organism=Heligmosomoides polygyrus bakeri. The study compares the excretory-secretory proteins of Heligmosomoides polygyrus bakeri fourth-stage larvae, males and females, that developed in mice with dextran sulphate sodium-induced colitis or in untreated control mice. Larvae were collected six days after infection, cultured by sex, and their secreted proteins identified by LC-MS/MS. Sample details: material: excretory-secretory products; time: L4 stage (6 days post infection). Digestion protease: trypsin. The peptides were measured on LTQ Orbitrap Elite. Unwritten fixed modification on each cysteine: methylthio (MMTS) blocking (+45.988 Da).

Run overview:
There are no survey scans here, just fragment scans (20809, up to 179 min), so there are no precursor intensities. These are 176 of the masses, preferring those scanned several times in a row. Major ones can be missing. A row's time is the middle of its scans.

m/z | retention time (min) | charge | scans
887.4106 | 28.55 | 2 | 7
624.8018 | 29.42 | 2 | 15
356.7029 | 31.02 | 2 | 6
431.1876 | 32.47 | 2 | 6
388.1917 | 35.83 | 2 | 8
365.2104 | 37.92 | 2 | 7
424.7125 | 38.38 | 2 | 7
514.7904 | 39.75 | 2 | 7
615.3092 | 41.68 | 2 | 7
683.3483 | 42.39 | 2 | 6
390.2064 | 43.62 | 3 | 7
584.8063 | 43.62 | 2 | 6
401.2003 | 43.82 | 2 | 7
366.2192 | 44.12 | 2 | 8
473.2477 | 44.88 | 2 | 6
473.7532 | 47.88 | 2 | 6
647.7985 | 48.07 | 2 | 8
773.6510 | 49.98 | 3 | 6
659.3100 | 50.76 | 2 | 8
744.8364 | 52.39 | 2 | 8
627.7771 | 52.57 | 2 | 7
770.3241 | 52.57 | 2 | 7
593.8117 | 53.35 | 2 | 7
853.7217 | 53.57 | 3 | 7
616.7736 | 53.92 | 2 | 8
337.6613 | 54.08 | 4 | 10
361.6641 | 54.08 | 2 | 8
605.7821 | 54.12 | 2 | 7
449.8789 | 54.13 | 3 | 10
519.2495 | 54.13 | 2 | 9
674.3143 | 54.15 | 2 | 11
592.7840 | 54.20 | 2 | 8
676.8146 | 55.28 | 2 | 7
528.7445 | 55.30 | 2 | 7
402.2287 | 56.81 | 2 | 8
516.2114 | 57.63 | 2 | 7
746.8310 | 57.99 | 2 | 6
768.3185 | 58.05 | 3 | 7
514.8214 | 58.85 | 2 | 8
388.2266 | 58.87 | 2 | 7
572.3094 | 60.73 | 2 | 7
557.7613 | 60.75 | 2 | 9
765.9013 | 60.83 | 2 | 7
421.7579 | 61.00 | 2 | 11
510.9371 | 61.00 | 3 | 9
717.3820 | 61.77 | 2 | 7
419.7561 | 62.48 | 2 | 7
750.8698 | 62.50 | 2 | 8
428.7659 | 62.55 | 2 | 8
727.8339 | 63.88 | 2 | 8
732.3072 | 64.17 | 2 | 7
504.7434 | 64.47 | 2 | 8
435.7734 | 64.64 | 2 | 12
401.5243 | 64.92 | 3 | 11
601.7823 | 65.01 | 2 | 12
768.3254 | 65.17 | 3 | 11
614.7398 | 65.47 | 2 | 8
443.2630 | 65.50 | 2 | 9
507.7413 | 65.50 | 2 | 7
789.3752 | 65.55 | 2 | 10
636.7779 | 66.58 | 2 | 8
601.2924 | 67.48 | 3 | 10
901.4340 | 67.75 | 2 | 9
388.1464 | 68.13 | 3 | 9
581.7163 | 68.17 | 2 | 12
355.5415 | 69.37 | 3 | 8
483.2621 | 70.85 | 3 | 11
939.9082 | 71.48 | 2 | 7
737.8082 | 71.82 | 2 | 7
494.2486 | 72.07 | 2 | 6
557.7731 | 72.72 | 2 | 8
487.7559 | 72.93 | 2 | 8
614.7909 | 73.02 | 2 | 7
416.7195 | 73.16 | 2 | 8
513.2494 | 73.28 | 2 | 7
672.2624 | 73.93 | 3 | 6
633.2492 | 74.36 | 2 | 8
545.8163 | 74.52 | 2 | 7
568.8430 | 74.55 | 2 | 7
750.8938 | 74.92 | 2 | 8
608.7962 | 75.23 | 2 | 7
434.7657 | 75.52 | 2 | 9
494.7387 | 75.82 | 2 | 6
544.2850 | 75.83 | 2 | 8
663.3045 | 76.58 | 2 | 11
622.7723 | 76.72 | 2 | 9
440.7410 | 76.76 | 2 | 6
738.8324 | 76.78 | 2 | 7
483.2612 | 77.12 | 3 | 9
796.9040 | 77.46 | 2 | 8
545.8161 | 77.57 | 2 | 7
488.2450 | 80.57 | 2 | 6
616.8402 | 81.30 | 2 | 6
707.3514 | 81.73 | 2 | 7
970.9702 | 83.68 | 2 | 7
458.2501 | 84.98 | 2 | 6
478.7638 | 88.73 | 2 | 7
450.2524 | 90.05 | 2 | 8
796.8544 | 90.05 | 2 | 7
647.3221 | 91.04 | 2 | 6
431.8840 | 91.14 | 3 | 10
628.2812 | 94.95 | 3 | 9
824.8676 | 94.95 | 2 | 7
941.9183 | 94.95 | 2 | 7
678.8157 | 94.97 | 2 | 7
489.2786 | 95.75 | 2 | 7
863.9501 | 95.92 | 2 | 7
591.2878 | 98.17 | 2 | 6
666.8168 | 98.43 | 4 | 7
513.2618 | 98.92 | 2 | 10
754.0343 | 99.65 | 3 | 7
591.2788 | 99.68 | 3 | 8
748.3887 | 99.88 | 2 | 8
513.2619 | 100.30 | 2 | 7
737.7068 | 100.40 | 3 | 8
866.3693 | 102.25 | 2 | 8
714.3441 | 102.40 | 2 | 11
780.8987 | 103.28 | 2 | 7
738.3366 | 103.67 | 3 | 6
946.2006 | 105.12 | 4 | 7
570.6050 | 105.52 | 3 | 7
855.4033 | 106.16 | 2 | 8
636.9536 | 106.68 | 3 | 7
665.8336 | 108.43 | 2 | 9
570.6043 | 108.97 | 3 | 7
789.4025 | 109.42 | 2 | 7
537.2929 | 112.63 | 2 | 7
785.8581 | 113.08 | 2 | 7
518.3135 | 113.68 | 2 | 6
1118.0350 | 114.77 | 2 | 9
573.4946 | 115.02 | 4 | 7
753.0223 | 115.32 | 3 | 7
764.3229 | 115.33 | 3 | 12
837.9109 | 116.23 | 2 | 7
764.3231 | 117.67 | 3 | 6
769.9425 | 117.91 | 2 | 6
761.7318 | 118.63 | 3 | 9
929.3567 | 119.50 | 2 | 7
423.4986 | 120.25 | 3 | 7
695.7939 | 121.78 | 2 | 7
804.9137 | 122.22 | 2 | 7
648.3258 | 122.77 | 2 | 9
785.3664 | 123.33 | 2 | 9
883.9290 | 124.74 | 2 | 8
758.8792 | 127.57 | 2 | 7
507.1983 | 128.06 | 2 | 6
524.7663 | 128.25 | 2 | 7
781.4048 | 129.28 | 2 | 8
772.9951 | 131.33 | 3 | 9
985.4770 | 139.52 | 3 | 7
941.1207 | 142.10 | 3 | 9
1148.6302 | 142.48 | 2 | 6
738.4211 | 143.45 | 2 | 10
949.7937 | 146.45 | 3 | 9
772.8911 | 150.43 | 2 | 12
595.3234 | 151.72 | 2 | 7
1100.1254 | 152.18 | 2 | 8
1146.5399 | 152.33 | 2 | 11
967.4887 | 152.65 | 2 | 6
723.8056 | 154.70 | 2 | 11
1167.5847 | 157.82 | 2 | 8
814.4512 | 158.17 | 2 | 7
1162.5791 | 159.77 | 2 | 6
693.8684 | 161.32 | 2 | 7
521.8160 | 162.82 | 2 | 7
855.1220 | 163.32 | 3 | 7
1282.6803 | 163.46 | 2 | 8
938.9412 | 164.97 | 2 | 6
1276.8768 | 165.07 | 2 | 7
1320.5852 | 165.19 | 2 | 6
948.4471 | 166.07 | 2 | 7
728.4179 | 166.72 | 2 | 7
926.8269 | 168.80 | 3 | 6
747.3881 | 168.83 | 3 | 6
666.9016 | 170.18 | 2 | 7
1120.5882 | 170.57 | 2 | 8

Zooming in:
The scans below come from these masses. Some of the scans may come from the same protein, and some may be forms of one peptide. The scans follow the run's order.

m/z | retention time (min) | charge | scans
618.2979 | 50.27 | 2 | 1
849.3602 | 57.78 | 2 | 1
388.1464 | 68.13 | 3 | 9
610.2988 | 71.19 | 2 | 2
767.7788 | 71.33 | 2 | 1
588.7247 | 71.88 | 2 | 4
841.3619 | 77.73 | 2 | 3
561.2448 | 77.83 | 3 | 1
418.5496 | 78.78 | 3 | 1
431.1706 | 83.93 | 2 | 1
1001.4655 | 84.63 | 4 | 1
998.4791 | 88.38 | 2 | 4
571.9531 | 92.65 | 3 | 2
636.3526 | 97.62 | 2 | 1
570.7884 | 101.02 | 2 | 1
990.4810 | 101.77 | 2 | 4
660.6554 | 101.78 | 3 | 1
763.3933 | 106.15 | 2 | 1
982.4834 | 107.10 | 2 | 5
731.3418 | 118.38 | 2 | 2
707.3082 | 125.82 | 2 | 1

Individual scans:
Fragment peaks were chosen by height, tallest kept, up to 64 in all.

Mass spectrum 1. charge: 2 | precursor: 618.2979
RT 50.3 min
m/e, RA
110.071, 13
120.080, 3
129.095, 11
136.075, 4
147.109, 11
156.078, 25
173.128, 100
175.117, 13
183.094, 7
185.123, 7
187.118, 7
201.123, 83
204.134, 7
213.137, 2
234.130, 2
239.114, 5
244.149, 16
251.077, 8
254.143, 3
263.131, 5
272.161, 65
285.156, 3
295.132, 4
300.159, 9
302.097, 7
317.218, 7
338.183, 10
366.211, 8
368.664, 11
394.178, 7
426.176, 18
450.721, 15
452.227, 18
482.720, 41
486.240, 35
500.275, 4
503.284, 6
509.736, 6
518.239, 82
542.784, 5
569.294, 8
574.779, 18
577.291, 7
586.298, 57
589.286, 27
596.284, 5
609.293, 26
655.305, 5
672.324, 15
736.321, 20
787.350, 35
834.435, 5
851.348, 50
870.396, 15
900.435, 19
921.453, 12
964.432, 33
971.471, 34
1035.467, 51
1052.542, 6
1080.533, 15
Fragment annotation: y1 = 175.12, y2 = 338.18, y3 = 452.23, y4 = 589.29, y5 = 736.32, y5^2 = 368.66, y6 = 851.35, y6^2 = 426.18, y7 = 964.43, y7^2 = 482.72, y8 = 1035.47, y8^2 = 518.24, y9^2 = 574.78, b2 = 201.12, b3 = 272.16, b5 = 500.28, y5-64 = 672.32, y6-64 = 787.35, y6-64^2 = 394.18, y7-64 = 900.44, y7-64^2 = 450.72, y8-64 = 971.47, y8-64^2 = 486.24, y9-64^2 = 542.78, a2 = 173.13, p-64^2 = 586.30, p-18^2 = 609.29, H immonium = 110.07, Y immonium = 136.08
Peptide call: SLALDM[Oxidation]HNYR, probability 99%

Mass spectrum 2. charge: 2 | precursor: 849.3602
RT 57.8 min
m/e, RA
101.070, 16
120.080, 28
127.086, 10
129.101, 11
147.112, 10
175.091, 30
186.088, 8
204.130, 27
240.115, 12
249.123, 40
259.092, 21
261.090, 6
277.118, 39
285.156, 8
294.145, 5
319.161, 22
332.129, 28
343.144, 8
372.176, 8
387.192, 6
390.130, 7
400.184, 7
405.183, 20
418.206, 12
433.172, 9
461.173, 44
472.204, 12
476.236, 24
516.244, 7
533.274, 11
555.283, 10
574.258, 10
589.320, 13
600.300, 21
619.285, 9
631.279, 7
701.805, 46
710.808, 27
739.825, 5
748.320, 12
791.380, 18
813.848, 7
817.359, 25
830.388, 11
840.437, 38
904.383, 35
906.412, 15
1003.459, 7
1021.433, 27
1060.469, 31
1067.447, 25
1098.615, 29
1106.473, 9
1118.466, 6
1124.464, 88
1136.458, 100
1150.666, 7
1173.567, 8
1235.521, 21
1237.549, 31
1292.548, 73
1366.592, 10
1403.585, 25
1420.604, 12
Fragment annotation: y1 = 147.11, y2 = 204.13, y3 = 319.16, y5 = 555.28, y7 = 817.36, y8 = 904.38, y9 = 1067.45, y10 = 1124.46, y11 = 1237.55, y11^2 = 619.29, y12 = 1366.59, y13^2 = 748.32, y14^2 = 813.85, b3 = 332.13, b4 = 461.17, b5 = 574.26, b6 = 631.28, y1-18 = 129.10, y10-64 = 1060.47, y10-18 = 1106.47, a2 = 175.09, a4 = 433.17, EEL internal = 372.18, MEE internal = 390.13
Peptide call: AMEELGYSDM[Oxidation]HVDGK, probability 99%

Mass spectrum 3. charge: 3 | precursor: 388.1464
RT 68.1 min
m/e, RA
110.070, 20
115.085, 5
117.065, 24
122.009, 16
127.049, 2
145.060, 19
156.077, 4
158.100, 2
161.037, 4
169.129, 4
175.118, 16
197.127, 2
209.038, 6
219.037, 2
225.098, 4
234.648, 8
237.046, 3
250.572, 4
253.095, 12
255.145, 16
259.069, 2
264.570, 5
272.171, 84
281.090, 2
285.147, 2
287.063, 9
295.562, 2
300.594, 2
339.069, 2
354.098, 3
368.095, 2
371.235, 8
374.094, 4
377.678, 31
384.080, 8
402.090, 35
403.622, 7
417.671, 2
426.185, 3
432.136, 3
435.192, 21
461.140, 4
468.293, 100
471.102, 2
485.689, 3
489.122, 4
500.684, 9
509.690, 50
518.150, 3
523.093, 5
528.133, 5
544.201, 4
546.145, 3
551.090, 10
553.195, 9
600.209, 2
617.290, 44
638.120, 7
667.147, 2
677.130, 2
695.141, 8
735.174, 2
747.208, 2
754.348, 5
Fragment annotation: y1 = 175.12, y2 = 272.17, y3 = 371.24, y4 = 468.29, y4^2 = 234.65, y5 = 617.29, y6 = 754.35, y6^2 = 377.68, y7^2 = 435.19, y8^2 = 509.69, b2 = 145.06, b5 = 546.15, b6 = 695.14, y2-17 = 255.15, y7-18^2 = 426.19, y8-18^2 = 500.68, y9-18^2 = 544.20, b2-18 = 127.05, b5-18 = 528.13, b5-18^2 = 264.57, b6-18 = 677.13, b6-18^2 = 339.07, a2 = 117.07, a5 = 518.15, a6 = 667.15, PV internal = 197.13, DH-28 internal = 225.10, DH internal = 253.10, HC-28 internal = 259.07, HC internal = 287.06, CDH internal = 402.09, SCDH internal = 489.12, CDHC internal = 551.09, H immonium = 110.07
Peptide call: GSCDHCPVPR, probability 99%

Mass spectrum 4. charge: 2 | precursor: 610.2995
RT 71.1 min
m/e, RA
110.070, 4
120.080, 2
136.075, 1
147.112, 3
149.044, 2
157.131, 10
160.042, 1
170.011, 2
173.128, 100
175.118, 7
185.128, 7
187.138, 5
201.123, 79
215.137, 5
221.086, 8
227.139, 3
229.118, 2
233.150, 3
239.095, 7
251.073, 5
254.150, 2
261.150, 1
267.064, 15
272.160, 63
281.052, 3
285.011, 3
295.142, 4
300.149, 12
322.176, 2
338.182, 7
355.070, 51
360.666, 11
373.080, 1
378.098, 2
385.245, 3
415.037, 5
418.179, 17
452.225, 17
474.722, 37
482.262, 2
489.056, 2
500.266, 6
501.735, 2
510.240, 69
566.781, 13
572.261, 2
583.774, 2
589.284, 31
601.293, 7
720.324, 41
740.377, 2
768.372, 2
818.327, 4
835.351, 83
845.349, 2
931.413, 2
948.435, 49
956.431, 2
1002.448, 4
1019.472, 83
Relative to scan 1, this peptide measures about 16.00 Da lighter. Recurring here: scan 1's b2, b3, y1, y2, y3 and y4. Shifted by that mass, divided by the ion's charge: that scan's y5 to 720.32, y5^2 to 360.67, y6 to 835.35, y6^2 to 418.18, y7 to 948.44.
Fragment annotation: y1 = 175.12, y2 = 338.18, y3 = 452.23, y4 = 589.28, y5 = 720.32, y5^2 = 360.67, y6 = 835.35, y6^2 = 418.18, y7 = 948.44, y7^2 = 474.72, y8 = 1019.47, y8^2 = 510.24, y9^2 = 566.78, b2 = 201.12, b3 = 272.16, b4 = 385.25, b7 = 768.37, y4-17 = 572.26, y6-17 = 818.33, y7-17 = 931.41, y8-17 = 1002.45, b3-18 = 254.15, b5-18 = 482.26, a2 = 173.13, a7 = 740.38, p-18^2 = 601.29, LA internal = 185.13, LD internal = 229.12, H immonium = 110.07, Y immonium = 136.08
Peptide call: SLALDMHNYR, probability 99%

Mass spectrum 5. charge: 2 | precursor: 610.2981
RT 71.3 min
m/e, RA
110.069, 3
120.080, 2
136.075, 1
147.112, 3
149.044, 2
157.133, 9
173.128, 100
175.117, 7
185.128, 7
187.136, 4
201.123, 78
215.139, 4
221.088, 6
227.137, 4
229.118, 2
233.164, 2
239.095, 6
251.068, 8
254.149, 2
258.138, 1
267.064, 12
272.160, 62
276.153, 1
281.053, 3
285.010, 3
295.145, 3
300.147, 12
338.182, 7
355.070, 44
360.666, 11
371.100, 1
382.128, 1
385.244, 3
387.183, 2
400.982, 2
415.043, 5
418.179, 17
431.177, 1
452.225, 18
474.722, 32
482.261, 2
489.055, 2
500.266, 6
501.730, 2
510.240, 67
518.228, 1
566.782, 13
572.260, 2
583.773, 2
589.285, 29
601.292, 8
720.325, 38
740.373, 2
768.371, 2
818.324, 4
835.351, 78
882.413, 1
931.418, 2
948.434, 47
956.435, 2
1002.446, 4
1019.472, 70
The same precursor as scan 4 and at about the same time. Shared peaks include scan 4's y5^2, y6, y6^2, y7, y7^2, y8, y8^2 and y9^2.
Fragment annotation: y1 = 175.12, y2 = 338.18, y3 = 452.23, y4 = 589.29, y5 = 720.33, y5^2 = 360.67, y6 = 835.35, y6^2 = 418.18, y7 = 948.43, y7^2 = 474.72, y8 = 1019.47, y8^2 = 510.24, y9^2 = 566.78, b2 = 201.12, b3 = 272.16, b4 = 385.24, b5 = 500.27, b7 = 768.37, b8 = 882.41, y4-17 = 572.26, y6-17 = 818.32, y8-17 = 1002.45, y8-17^2 = 501.73, b3-18 = 254.15, b5-18 = 482.26, a2 = 173.13, a7 = 740.37, p-18^2 = 601.29, LA-28 internal = 157.13, LA internal = 185.13, LD internal = 229.12, Y immonium = 136.08
Peptide call: SLALDMHNYR, probability 99%

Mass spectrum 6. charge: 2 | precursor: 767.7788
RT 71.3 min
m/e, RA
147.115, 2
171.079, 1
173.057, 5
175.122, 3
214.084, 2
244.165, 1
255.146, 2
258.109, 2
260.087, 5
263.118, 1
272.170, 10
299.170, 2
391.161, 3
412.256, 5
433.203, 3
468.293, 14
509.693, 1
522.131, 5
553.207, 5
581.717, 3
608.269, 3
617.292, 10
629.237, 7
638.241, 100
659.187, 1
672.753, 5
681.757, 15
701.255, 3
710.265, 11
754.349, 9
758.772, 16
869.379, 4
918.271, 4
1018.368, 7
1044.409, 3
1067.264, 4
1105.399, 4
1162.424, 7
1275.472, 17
Against scan 3, the neutral mass is about 372.13 Da heavier. Shared peaks include scan 3's y1, y2, y4, y5, y6 and y8^2. Moved by the same mass: that scan's b5 to 918.27 (b9 here), b6 to 1067.26 (b10 here).
Fragment annotation: y1 = 175.12, y2 = 272.17, y4 = 468.29, y5 = 617.29, y6 = 754.35, y7 = 869.38, y8 = 1018.37, y8^2 = 509.69, y9 = 1105.40, y9^2 = 553.21, y10 = 1162.42, y10^2 = 581.72, y11 = 1275.47, y11^2 = 638.24, y12^2 = 681.76, y13^2 = 710.27, b2 = 173.06, b3 = 260.09, b9 = 918.27, b10 = 1067.26, y2-17 = 255.15, y11-18^2 = 629.24, y12-18^2 = 672.75, y13-18^2 = 701.26, p-18^2 = 758.77, GSP[Oxidation] internal = 258.11, P[Oxidation]GSCD internal = 522.13, P[Oxidation]GSCDH internal = 659.19
Peptide call: DGSP[Oxidation]GSCDHCPVPR, probability 90%

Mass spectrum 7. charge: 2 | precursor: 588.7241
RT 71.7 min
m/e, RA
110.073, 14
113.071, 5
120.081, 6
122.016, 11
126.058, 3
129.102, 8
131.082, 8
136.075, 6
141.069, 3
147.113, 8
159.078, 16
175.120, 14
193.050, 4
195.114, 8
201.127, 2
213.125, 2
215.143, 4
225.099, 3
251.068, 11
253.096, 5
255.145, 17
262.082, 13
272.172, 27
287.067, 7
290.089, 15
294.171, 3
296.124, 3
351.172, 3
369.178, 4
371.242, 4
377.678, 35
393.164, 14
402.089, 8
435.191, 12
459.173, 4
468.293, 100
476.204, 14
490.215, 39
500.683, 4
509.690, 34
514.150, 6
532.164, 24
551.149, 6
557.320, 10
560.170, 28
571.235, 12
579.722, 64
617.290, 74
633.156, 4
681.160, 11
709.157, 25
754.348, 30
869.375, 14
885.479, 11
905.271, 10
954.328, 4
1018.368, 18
Fragment annotation: y1 = 175.12, y2 = 272.17, y3 = 371.24, y4 = 468.29, y5 = 617.29, y6 = 754.35, y6^2 = 377.68, y7 = 869.38, y7^2 = 435.19, y8 = 1018.37, y8^2 = 509.69, b2 = 159.08, b6 = 709.16, b8 = 905.27, y2-17 = 255.15, y8-18^2 = 500.68, a2 = 131.08, a6 = 681.16, p-18^2 = 579.72, CDH internal = 402.09, H immonium = 110.07
Peptide call: GTCDHCPVPR, probability 99%

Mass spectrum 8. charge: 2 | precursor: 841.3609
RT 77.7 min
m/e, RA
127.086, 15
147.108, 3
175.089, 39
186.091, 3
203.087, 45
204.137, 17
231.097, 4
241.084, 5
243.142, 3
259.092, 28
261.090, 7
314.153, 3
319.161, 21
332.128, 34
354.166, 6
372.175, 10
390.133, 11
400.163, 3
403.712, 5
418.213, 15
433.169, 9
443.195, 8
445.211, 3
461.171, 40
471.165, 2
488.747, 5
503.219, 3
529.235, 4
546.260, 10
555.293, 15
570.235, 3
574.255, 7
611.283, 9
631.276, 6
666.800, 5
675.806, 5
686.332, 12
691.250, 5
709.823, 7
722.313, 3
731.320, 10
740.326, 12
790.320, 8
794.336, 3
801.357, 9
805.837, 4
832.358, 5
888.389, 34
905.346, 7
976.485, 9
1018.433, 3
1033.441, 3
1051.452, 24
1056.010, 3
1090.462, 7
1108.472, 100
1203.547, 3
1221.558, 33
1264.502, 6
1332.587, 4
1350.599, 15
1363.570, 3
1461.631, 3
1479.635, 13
Compared with scan 2, the neutral mass is about 16.00 Da lighter. The peaks in common include that scan's b3, b4, b5, b6, y2, y3 and y5. Shifted by that mass: scan 2's y7 to 801.36, y8 to 888.39, y9 to 1051.45, y10 to 1108.47, y11 to 1221.56.
Fragment annotation: y2 = 204.14, y3 = 319.16, y5 = 555.29, y6 = 686.33, y7 = 801.36, y8 = 888.39, y9 = 1051.45, y10 = 1108.47, y11 = 1221.56, y11^2 = 611.28, y12 = 1350.60, y12^2 = 675.81, y13 = 1479.64, y13^2 = 740.33, b2 = 203.09, b3 = 332.13, b4 = 461.17, b5 = 574.26, b6 = 631.28, b7 = 794.34, b11 = 1264.50, b12 = 1363.57, y9-18 = 1033.44, y10-18 = 1090.46, y11-18 = 1203.55, y12-18 = 1332.59, y12-18^2 = 666.80, y13-18 = 1461.63, y13-18^2 = 731.32, a2 = 175.09, a5 = 546.26, p-18^2 = 832.36, EE-28 internal = 231.10, EE-18 internal = 241.08, EE internal = 259.09, ME internal = 261.09, EEL-18 internal = 354.17, EEL internal = 372.18, MEE internal = 390.13, SDMH internal = 471.17, MEEL internal = 503.22
Peptide call: AMEELGYSDMHVDGK, probability 99%

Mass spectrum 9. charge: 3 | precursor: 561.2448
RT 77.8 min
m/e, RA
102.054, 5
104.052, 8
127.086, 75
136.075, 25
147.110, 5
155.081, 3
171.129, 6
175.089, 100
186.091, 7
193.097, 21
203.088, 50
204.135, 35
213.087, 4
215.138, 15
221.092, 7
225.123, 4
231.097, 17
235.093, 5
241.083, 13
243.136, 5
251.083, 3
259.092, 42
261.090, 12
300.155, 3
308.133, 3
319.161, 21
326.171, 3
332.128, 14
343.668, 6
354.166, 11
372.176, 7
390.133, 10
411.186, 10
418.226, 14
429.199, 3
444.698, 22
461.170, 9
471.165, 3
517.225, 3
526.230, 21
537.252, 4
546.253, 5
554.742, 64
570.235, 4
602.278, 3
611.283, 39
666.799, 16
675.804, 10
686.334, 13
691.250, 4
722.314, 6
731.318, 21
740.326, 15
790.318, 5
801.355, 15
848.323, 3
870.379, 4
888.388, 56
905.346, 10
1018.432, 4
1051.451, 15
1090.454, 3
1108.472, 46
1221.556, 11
The same neutral mass as scan 8, at another charge and at about the same time. Recurring here: scan 8's y7, y8, y9, y10, y11, y11^2, y12^2 and y13^2.
Fragment annotation: y2 = 204.14, y3 = 319.16, y4 = 418.23, y6 = 686.33, y6^2 = 343.67, y7 = 801.36, y8 = 888.39, y8^2 = 444.70, y9 = 1051.45, y9^2 = 526.23, y10 = 1108.47, y10^2 = 554.74, y11 = 1221.56, y11^2 = 611.28, y12^2 = 675.80, y13^2 = 740.33, b3 = 332.13, b4 = 461.17, y8-18 = 870.38, y9-18^2 = 517.23, y10-18 = 1090.45, y11-18^2 = 602.28, y12-18^2 = 666.80, y13-18^2 = 731.32, a2 = 175.09, GY-28 internal = 193.10, EL-28 internal = 215.14, GY internal = 221.09, EL-18 internal = 225.12, EE-28 internal = 231.10, EE-18 internal = 241.08, EL internal = 243.14, EE internal = 259.09, ME internal = 261.09, ELG internal = 300.16, EEL-18 internal = 354.17, EEL internal = 372.18, MEE internal = 390.13, EELG internal = 429.20, SDMH internal = 471.17, E immonium = 102.05, M immonium = 104.05, Y immonium = 136.08
Peptide call: AMEELGYSDMHVDGK, probability 99%

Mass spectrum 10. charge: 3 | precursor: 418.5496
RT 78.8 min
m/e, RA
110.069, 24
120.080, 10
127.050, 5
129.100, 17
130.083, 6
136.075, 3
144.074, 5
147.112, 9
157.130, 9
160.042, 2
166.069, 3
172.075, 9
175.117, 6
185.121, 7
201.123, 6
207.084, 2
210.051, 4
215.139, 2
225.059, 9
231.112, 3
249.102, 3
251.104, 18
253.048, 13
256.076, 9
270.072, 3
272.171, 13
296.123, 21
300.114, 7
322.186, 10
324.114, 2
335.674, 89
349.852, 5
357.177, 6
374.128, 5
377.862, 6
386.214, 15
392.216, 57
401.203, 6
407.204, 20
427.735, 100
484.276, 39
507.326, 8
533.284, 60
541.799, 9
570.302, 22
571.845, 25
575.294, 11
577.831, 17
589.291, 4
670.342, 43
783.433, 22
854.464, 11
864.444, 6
Fragment annotation: y1 = 175.12, y2 = 272.17, y3 = 386.21, y4 = 533.28, y5 = 670.34, y5^2 = 335.67, y6 = 783.43, y6^2 = 392.22, y7 = 854.46, y7^2 = 427.74, y8^2 = 484.28, y10^2 = 570.30, b2 = 172.08, b3-17 = 270.07, a2 = 144.07, ALH internal = 322.19, GDIA internal = 357.18, H immonium = 110.07, F immonium = 120.08
Peptide call: NGDIALHFNPR, probability 99%

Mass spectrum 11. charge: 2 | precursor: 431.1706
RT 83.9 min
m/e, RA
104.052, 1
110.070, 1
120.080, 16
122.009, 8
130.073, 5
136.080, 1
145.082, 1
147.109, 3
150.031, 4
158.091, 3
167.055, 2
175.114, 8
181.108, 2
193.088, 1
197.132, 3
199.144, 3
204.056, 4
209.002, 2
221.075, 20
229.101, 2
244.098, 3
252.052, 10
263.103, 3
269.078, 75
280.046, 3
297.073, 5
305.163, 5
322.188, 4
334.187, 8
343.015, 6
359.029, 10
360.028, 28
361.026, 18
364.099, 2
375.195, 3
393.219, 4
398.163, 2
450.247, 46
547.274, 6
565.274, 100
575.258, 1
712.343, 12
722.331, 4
Fragment annotation: y2 = 322.19, y4 = 450.25, y5 = 565.27, y6 = 712.34, b2 = 297.07, y1-17 = 158.09, y2-17 = 305.16, a1 = 122.01, a2 = 269.08, FD internal = 263.10, F immonium = 120.08
Peptide call: CFDGAFR, probability 99%

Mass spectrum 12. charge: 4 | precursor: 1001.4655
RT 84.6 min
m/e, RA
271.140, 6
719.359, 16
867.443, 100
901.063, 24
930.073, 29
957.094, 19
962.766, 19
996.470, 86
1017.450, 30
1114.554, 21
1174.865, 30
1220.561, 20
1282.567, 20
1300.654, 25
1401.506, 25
Fragment annotation: y9 = 1114.55, y11 = 1300.65, y12^2 = 719.36, y23^3 = 867.44, y33^3 = 1174.87, y34^3 = 1220.56, b3 = 271.14, b15 = 1401.51, b26^2 = 1282.57, b27^3 = 901.06, b28^3 = 930.07, b30^3 = 1017.45, p-18^4 = 996.47
Peptide call: AAQAHADGCVGGDSDPATRPGIQENVHSVYISQSTPYR at M+2, probability 60%; alternatively something else, probability 40%

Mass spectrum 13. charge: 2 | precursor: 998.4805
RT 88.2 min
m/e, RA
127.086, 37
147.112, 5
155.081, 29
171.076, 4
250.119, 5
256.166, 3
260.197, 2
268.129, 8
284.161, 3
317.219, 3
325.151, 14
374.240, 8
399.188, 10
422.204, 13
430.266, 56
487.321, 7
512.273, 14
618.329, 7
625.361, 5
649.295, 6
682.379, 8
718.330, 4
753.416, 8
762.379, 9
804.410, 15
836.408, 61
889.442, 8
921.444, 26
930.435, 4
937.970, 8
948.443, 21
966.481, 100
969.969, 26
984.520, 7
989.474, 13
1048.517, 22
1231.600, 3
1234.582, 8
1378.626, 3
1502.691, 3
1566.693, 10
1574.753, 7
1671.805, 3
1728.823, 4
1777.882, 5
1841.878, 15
Fragment annotation: y1 = 147.11, y2 = 260.20, y3 = 317.22, y4 = 430.27, y6 = 618.33, y10 = 1048.52, y12 = 1234.58, y16 = 1574.75, y17 = 1671.81, y17^2 = 836.41, y18 = 1728.82, y19 = 1841.88, y19^2 = 921.44, y20^2 = 969.97, b2 = 155.08, b3 = 268.13, b4 = 325.15, b5 = 422.20, b8 = 649.30, b9 = 762.38, b11 = 948.44, b14 = 1231.60, b15 = 1378.63, b17 = 1566.69, y10-64 = 984.52, y17-64^2 = 804.41, y19-64 = 1777.88, y19-64^2 = 889.44, y20-64^2 = 937.97, b3-18 = 250.12, b11-18 = 930.44, b17-64 = 1502.69, a2 = 127.09, p-64^2 = 966.48, p-18^2 = 989.47, P[Oxidation]G internal = 171.08, P[Oxidation]GL internal = 284.16
Peptide call: GPP[Oxidation]GPP[Oxidation]GGLGEP[Oxidation]GLM[Oxidation]GMP[Oxidation]GLK, probability 75%; alternatively something else, probability 25%

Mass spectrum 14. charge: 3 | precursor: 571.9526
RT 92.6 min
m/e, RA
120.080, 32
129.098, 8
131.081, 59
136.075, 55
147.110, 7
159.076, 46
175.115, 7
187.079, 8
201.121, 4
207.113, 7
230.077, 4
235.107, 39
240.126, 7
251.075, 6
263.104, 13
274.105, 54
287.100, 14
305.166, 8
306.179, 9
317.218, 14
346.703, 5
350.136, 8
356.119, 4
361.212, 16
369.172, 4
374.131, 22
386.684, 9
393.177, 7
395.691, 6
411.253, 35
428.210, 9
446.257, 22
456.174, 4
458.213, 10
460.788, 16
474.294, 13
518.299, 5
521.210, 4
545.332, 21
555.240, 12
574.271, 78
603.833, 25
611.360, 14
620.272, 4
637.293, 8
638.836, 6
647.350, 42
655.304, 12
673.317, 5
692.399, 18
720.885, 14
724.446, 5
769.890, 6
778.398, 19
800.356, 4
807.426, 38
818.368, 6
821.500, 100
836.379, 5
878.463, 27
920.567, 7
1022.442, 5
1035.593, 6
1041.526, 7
Fragment annotation: y5 = 611.36, y6 = 724.45, y7 = 821.50, y7^2 = 411.25, y8 = 920.57, y8^2 = 460.79, y9 = 1035.59, y9^2 = 518.30, y11^2 = 603.83, y12^2 = 647.35, y13^2 = 720.89, y14^2 = 778.40, b2 = 159.08, b3 = 274.11, y12-17^2 = 638.84, y14-17^2 = 769.89, a2 = 131.08, FS-28 internal = 207.11, ND internal = 230.08, FS internal = 235.11, DF internal = 263.10, GND internal = 287.10, DFS internal = 350.14, SGND internal = 374.13, F immonium = 120.08
Peptide call: SADFSGNDVPLHISVR, probability 90%

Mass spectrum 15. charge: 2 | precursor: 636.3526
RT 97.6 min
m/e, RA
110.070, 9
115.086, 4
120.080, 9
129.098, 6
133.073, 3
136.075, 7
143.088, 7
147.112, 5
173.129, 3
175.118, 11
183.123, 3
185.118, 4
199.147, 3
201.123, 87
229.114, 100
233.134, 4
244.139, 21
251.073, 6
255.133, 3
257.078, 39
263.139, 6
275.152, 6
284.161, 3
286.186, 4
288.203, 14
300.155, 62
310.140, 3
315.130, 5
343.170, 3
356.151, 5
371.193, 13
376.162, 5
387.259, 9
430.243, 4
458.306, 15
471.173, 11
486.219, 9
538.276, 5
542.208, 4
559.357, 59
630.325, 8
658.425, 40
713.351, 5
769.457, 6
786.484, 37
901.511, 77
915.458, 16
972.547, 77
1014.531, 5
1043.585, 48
Fragment annotation: y1 = 175.12, y2 = 288.20, y4 = 458.31, y5 = 559.36, y6 = 658.43, y7 = 786.48, y8 = 901.51, y9 = 972.55, y10 = 1043.59, b3 = 300.16, b4 = 371.19, b5 = 486.22, b7 = 713.35, y7-17 = 769.46, a2 = 201.12, AN[Deamidated]Q internal = 315.13
Peptide call: DLAAN[Deamidated]QVTAVLR, probability 99%

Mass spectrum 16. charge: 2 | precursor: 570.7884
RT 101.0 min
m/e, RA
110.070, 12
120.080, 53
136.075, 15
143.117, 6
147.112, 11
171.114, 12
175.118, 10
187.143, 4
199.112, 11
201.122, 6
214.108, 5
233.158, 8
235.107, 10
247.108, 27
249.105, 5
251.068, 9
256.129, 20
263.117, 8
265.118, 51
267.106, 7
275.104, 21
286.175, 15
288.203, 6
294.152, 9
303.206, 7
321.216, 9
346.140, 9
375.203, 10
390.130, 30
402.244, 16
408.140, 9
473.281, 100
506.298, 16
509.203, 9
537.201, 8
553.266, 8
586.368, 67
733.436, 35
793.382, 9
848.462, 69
Fragment annotation: y1 = 175.12, y2 = 288.20, y3 = 402.24, y4 = 473.28, y5 = 586.37, y6 = 733.44, y7 = 848.46, b3 = 408.14, b2-18 = 275.10, b3-18 = 390.13, b4-18 = 537.20, a2 = 265.12, F immonium = 120.08, Y immonium = 136.08
Peptide call: EYDFIANIR, probability 99%

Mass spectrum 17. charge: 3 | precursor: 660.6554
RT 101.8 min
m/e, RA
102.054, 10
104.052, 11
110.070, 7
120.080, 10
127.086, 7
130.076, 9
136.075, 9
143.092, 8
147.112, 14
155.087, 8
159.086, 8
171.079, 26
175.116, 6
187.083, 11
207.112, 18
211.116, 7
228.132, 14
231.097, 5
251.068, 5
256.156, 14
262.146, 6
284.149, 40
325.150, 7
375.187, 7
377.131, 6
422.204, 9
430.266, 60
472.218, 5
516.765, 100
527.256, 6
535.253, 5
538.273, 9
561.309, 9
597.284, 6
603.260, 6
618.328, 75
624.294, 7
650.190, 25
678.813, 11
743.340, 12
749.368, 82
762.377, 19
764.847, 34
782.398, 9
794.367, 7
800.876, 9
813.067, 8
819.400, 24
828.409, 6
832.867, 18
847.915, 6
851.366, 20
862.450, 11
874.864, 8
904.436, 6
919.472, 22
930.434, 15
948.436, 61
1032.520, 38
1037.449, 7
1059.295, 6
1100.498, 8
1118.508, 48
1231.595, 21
Fragment annotation: y1 = 147.11, y4 = 430.27, y5 = 561.31, y6 = 618.33, y7 = 749.37, y7^2 = 375.19, y8 = 862.45, y9 = 919.47, y10 = 1032.52, y10^2 = 516.77, y17^2 = 828.41, b4 = 325.15, b5 = 422.20, b6 = 535.25, b9 = 762.38, b10 = 819.40, b11 = 948.44, b13 = 1118.51, b14 = 1231.60, y18-18^2 = 847.92, y19-18^2 = 904.44, b11-18 = 930.43, b13-18 = 1100.50, a2 = 127.09, GGL internal = 228.13, P[Oxidation]GLMGM internal = 603.26, E immonium = 102.05, M immonium = 104.05
Peptide call: GPP[Oxidation]GPP[Oxidation]GGLGEP[Oxidation]GLMGMP[Oxidation]GLK, probability 50%; alternatively GP[Oxidation]PGPP[Oxidation]GGLGEP[Oxidation]GLMGMP[Oxidation]GLK, probability 20%; alternatively something else, probability 30%

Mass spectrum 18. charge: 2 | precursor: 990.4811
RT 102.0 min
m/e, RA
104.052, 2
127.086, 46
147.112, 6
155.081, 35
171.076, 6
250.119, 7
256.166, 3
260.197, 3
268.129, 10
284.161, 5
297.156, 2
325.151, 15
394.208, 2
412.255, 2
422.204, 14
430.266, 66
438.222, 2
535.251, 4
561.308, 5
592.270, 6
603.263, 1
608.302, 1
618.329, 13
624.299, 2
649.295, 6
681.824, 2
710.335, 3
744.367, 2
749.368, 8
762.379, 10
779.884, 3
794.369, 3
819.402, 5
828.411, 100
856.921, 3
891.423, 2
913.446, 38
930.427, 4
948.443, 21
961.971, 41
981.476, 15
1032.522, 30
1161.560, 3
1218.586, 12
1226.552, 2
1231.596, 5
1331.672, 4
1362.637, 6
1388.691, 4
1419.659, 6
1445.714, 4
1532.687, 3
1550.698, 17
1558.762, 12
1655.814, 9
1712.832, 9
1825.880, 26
Fragment annotation: y1 = 147.11, y2 = 260.20, y4 = 430.27, y5 = 561.31, y6 = 618.33, y7 = 749.37, y10 = 1032.52, y11 = 1161.56, y12 = 1218.59, y13 = 1331.67, y14 = 1388.69, y15 = 1445.71, y16 = 1558.76, y16^2 = 779.88, y17 = 1655.81, y17^2 = 828.41, y18 = 1712.83, y18^2 = 856.92, y19 = 1825.88, y19^2 = 913.45, y20^2 = 961.97, b2 = 155.08, b3 = 268.13, b4 = 325.15, b5 = 422.20, b6 = 535.25, b7 = 592.27, b8 = 649.30, b9 = 762.38, b10 = 819.40, b11 = 948.44, b14 = 1231.60, b15 = 1362.64, b16 = 1419.66, b17 = 1550.70, y4-18 = 412.26, b3-18 = 250.12, b9-18 = 744.37, b11-18 = 930.43, b17-18 = 1532.69, a2 = 127.09, a4 = 297.16, a5 = 394.21, p-18^2 = 981.48, P[Oxidation]G internal = 171.08, P[Oxidation]GL internal = 284.16, P[Oxidation]GLMGM internal = 603.26, M immonium = 104.05
Peptide call: GPP[Oxidation]GPP[Oxidation]GGLGEP[Oxidation]GLMGMP[Oxidation]GLK, probability 75%; alternatively something else, probability 25%

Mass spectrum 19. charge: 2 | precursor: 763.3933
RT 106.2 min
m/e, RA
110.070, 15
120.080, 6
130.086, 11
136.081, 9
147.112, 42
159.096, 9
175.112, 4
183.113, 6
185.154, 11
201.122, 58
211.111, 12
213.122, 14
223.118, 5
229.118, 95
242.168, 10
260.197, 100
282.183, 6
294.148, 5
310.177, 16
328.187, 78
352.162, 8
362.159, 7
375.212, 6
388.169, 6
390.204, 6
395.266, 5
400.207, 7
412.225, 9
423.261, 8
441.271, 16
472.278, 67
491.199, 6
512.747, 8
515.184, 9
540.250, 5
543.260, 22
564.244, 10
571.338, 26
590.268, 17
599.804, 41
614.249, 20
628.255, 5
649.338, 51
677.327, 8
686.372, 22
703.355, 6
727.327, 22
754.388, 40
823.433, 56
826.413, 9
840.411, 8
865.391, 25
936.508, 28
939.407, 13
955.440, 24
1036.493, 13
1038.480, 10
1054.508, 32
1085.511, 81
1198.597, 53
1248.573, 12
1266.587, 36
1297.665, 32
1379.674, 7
Fragment annotation: y1 = 147.11, y2 = 260.20, y4 = 472.28, y6 = 686.37, y7 = 823.43, y8 = 936.51, y9 = 1085.51, y9^2 = 543.26, y10 = 1198.60, y10^2 = 599.80, y11 = 1297.67, y11^2 = 649.34, b2 = 229.12, b3 = 328.19, b4 = 441.27, b5 = 590.27, b6 = 703.36, b7 = 840.41, b8 = 955.44, b9 = 1054.51, b11 = 1266.59, b12 = 1379.67, y1-17 = 130.09, b2-18 = 211.11, b3-18 = 310.18, b4-18 = 423.26, b9-18 = 1036.49, b11-18 = 1248.57, a2 = 201.12, p-18^2 = 754.39, HDV internal = 352.16, VIC internal = 362.16, H immonium = 110.07
Peptide call: EVVICIHDVPDIK, probability 99%

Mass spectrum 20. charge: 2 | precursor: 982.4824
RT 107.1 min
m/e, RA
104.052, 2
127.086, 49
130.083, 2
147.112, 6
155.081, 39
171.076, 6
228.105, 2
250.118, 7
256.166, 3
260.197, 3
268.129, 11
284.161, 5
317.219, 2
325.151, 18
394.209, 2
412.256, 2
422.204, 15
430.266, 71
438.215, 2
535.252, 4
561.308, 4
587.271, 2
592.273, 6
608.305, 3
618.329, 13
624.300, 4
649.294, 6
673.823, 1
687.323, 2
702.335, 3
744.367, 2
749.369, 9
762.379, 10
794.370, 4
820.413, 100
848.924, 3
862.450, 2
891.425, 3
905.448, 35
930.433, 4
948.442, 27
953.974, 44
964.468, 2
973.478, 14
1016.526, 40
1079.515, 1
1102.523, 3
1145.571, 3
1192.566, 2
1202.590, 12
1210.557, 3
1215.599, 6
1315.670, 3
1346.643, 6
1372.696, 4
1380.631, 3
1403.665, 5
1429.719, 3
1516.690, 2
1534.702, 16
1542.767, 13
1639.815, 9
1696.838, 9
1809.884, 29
Fragment annotation: y1 = 147.11, y2 = 260.20, y3 = 317.22, y4 = 430.27, y5 = 561.31, y6 = 618.33, y7 = 749.37, y8 = 862.45, y10 = 1016.53, y11 = 1145.57, y12 = 1202.59, y13 = 1315.67, y14 = 1372.70, y15 = 1429.72, y16 = 1542.77, y17 = 1639.82, y17^2 = 820.41, y18 = 1696.84, y18^2 = 848.92, y19 = 1809.88, y19^2 = 905.45, y20^2 = 953.97, b2 = 155.08, b3 = 268.13, b4 = 325.15, b5 = 422.20, b6 = 535.25, b7 = 592.27, b8 = 649.29, b9 = 762.38, b11 = 948.44, b13 = 1102.52, b14 = 1215.60, b15 = 1346.64, b16 = 1403.67, b17 = 1534.70, y4-18 = 412.26, b3-18 = 250.12, b9-18 = 744.37, b11-18 = 930.43, b17-18 = 1516.69, a2 = 127.09, a5 = 394.21, p-18^2 = 973.48, P[Oxidation]G internal = 171.08, P[Oxidation]GL internal = 284.16, PGLMGM internal = 587.27, M immonium = 104.05
Peptide call: GPP[Oxidation]GPP[Oxidation]GGLGEPGLMGMP[Oxidation]GLK, probability 90%

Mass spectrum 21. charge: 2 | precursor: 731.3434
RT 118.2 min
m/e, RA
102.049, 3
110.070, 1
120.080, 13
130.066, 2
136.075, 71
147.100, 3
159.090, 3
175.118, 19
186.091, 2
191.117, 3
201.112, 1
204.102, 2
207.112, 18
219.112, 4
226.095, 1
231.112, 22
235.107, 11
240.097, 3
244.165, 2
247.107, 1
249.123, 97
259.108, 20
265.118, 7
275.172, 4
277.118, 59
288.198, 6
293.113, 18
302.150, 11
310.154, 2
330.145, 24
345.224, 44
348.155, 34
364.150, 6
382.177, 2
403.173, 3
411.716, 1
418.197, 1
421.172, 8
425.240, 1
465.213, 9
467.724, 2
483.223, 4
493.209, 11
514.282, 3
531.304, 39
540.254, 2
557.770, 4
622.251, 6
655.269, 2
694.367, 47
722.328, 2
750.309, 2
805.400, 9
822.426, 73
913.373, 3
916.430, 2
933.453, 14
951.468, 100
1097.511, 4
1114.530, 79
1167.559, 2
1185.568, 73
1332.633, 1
Fragment annotation: y1 = 175.12, y3 = 345.22, y4 = 531.30, y5 = 694.37, y6 = 822.43, y6^2 = 411.72, y7 = 951.47, y8 = 1114.53, y8^2 = 557.77, y9 = 1185.57, y10 = 1332.63, b2 = 277.12, b3 = 348.16, y4-17 = 514.28, y6-17 = 805.40, y7-18 = 933.45, y7-17^2 = 467.72, y8-17 = 1097.51, y9-18 = 1167.56, b2-18 = 259.11, b3-18 = 330.15, b4-18 = 493.21, b5-18 = 622.25, b6-18 = 750.31, b7-18 = 913.37, a2 = 249.12, FA-28 internal = 191.12, AY-28 internal = 207.11, FA internal = 219.11, AY internal = 235.11, YE-28 internal = 265.12, YE internal = 293.11, AYE internal = 364.15, FAY internal = 382.18, YEQ internal = 421.17, F immonium = 120.08, Y immonium = 136.08, W immonium = 159.09
Peptide call: EFAYEQYWGIR, probability 99%

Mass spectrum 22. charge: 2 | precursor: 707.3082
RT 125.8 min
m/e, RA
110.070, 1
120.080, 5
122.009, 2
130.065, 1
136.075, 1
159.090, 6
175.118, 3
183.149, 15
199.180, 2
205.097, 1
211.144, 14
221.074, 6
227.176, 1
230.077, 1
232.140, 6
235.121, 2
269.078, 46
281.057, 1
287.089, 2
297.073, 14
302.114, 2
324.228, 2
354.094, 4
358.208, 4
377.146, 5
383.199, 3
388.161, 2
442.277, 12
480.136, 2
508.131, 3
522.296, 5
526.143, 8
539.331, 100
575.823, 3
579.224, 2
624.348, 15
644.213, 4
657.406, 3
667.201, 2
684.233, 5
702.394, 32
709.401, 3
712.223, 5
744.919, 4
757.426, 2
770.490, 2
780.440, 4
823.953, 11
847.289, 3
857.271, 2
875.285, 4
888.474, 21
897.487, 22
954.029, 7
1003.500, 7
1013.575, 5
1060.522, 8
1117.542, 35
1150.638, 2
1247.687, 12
Fragment annotation: y1 = 175.12, y2 = 232.14, y4 = 442.28, y5 = 539.33, y6 = 702.39, y7 = 888.47, y8 = 1003.50, y9 = 1060.52, y10 = 1117.54, b2 = 297.07, b3 = 354.09, b5 = 526.14, b6 = 712.22, b7 = 875.29, b5-18 = 508.13, b7-18 = 857.27, a1 = 122.01, a2 = 269.08, a7 = 847.29, PL-28 internal = 183.15, FG internal = 205.10, PL internal = 211.14, GGD internal = 230.08, DW internal = 302.11, FGGD internal = 377.15, F immonium = 120.08, Y immonium = 136.08, W immonium = 159.09
Peptide call: CFGGDWYPPLGR, probability 99%

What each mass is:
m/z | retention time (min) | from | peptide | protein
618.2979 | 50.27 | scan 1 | SLALDM[Oxidation]HNYR | Venom allergen/ancylostoma secreted protein-like 5 (G4XWX2)
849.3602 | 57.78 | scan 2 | AMEELGYSDM[Oxidation]HVDGK | Sushi domain-containing protein (A0A3P8FZW2)
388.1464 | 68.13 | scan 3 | GSCDHCPVPR | Col_cuticle_N domain-containing protein (A0A183GK47)
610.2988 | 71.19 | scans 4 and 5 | SLALDMHNYR | Venom allergen/ancylostoma secreted protein-like 5 (G4XWX2)
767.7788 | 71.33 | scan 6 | DGSP[Oxidation]GSCDHCPVPR | Col_cuticle_N domain-containing protein (A0A183GK47)
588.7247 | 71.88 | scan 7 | GTCDHCPVPR | a variant or close relative of Col_cuticle_N domain-containing protein (A0A183GK47)
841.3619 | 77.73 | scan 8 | AMEELGYSDMHVDGK | Sushi domain-containing protein (A0A3P8FZW2)
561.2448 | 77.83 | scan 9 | AMEELGYSDMHVDGK | Sushi domain-containing protein (A0A3P8FZW2)
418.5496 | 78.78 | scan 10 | NGDIALHFNPR | Galectin (A0A8L8KMH7)
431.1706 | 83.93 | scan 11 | CFDGAFR | Sushi domain-containing protein (A0A3P8FZW2)
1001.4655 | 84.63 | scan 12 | AAQAHADGCVGGDSDPATRPGIQENVHSVYISQSTPYR at M+2 (uncertain) | Venom allergen/ancylostoma secreted protein-like 5 (G4XWX2), if the peptide is right
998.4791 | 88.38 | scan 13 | GPP[Oxidation]GPP[Oxidation]GGLGEP[Oxidation]GLM[Oxidation]GMP[Oxidation]GLK (uncertain) | a variant or close relative of Col_cuticle_N domain-containing protein (A0A183GK47), if the peptide is right
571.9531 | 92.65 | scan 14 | SADFSGNDVPLHISVR | Galectin (A0A8L8KMH7)
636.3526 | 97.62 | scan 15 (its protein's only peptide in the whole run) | DLAAN[Deamidated]QVTAVLR | proline--tRNA ligase (A0A3P7XHK6) (rests on one peptide)
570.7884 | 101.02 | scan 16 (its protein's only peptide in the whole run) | EYDFIANIR | Uncharacterized protein (A0A183G4W1) (rests on one peptide)
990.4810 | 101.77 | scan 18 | GPP[Oxidation]GPP[Oxidation]GGLGEP[Oxidation]GLMGMP[Oxidation]GLK (uncertain) | a variant or close relative of Col_cuticle_N domain-containing protein (A0A183GK47), if the peptide is right
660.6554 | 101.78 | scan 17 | GPP[Oxidation]GPP[Oxidation]GGLGEP[Oxidation]GLMGMP[Oxidation]GLK (uncertain) | a variant or close relative of Col_cuticle_N domain-containing protein (A0A183GK47), if the peptide is right
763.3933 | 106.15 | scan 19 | EVVICIHDVPDIK | Venom allergen/ancylostoma secreted protein-like 5 (G4XWX2)
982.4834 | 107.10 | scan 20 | GPP[Oxidation]GPP[Oxidation]GGLGEPGLMGMP[Oxidation]GLK | a variant or close relative of Col_cuticle_N domain-containing protein (A0A183GK47)
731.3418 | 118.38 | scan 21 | EFAYEQYWGIR | Venom allergen/ancylostoma secreted protein-like 5 (G4XWX2)
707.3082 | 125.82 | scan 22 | CFGGDWYPPLGR | Sushi domain-containing protein (A0A3P8FZW2)

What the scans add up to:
- Scans 1, 4, 5, 19 and 21: 3 peptides of Venom allergen/ancylostoma secreted protein-like 5 (G4XWX2). These scans cover residues 41-51, 168-180 and 294-303 of its 481 residues. Scan 12 may belong here too.
- Scans 2, 8, 9, 11 and 22: 3 peptides of Sushi domain-containing protein (HPBE_LOCUS21300, A0A3P8FZW2). These scans cover residues 72-86, 111-117 and 214-225 of its 372 residues.
- Scans 3, 6, 7 and 20: 4 peptides of Col_cuticle_N domain-containing protein (HPBE_LOCUS23064, A0A183GK47) or of its close relatives. Scans 13, 17 and 18 may belong here too.
- Scans 10 and 14: 2 peptides of Galectin (A0A8L8KMH7). These scans cover residues 33-48 and 172-182 of its 264 residues.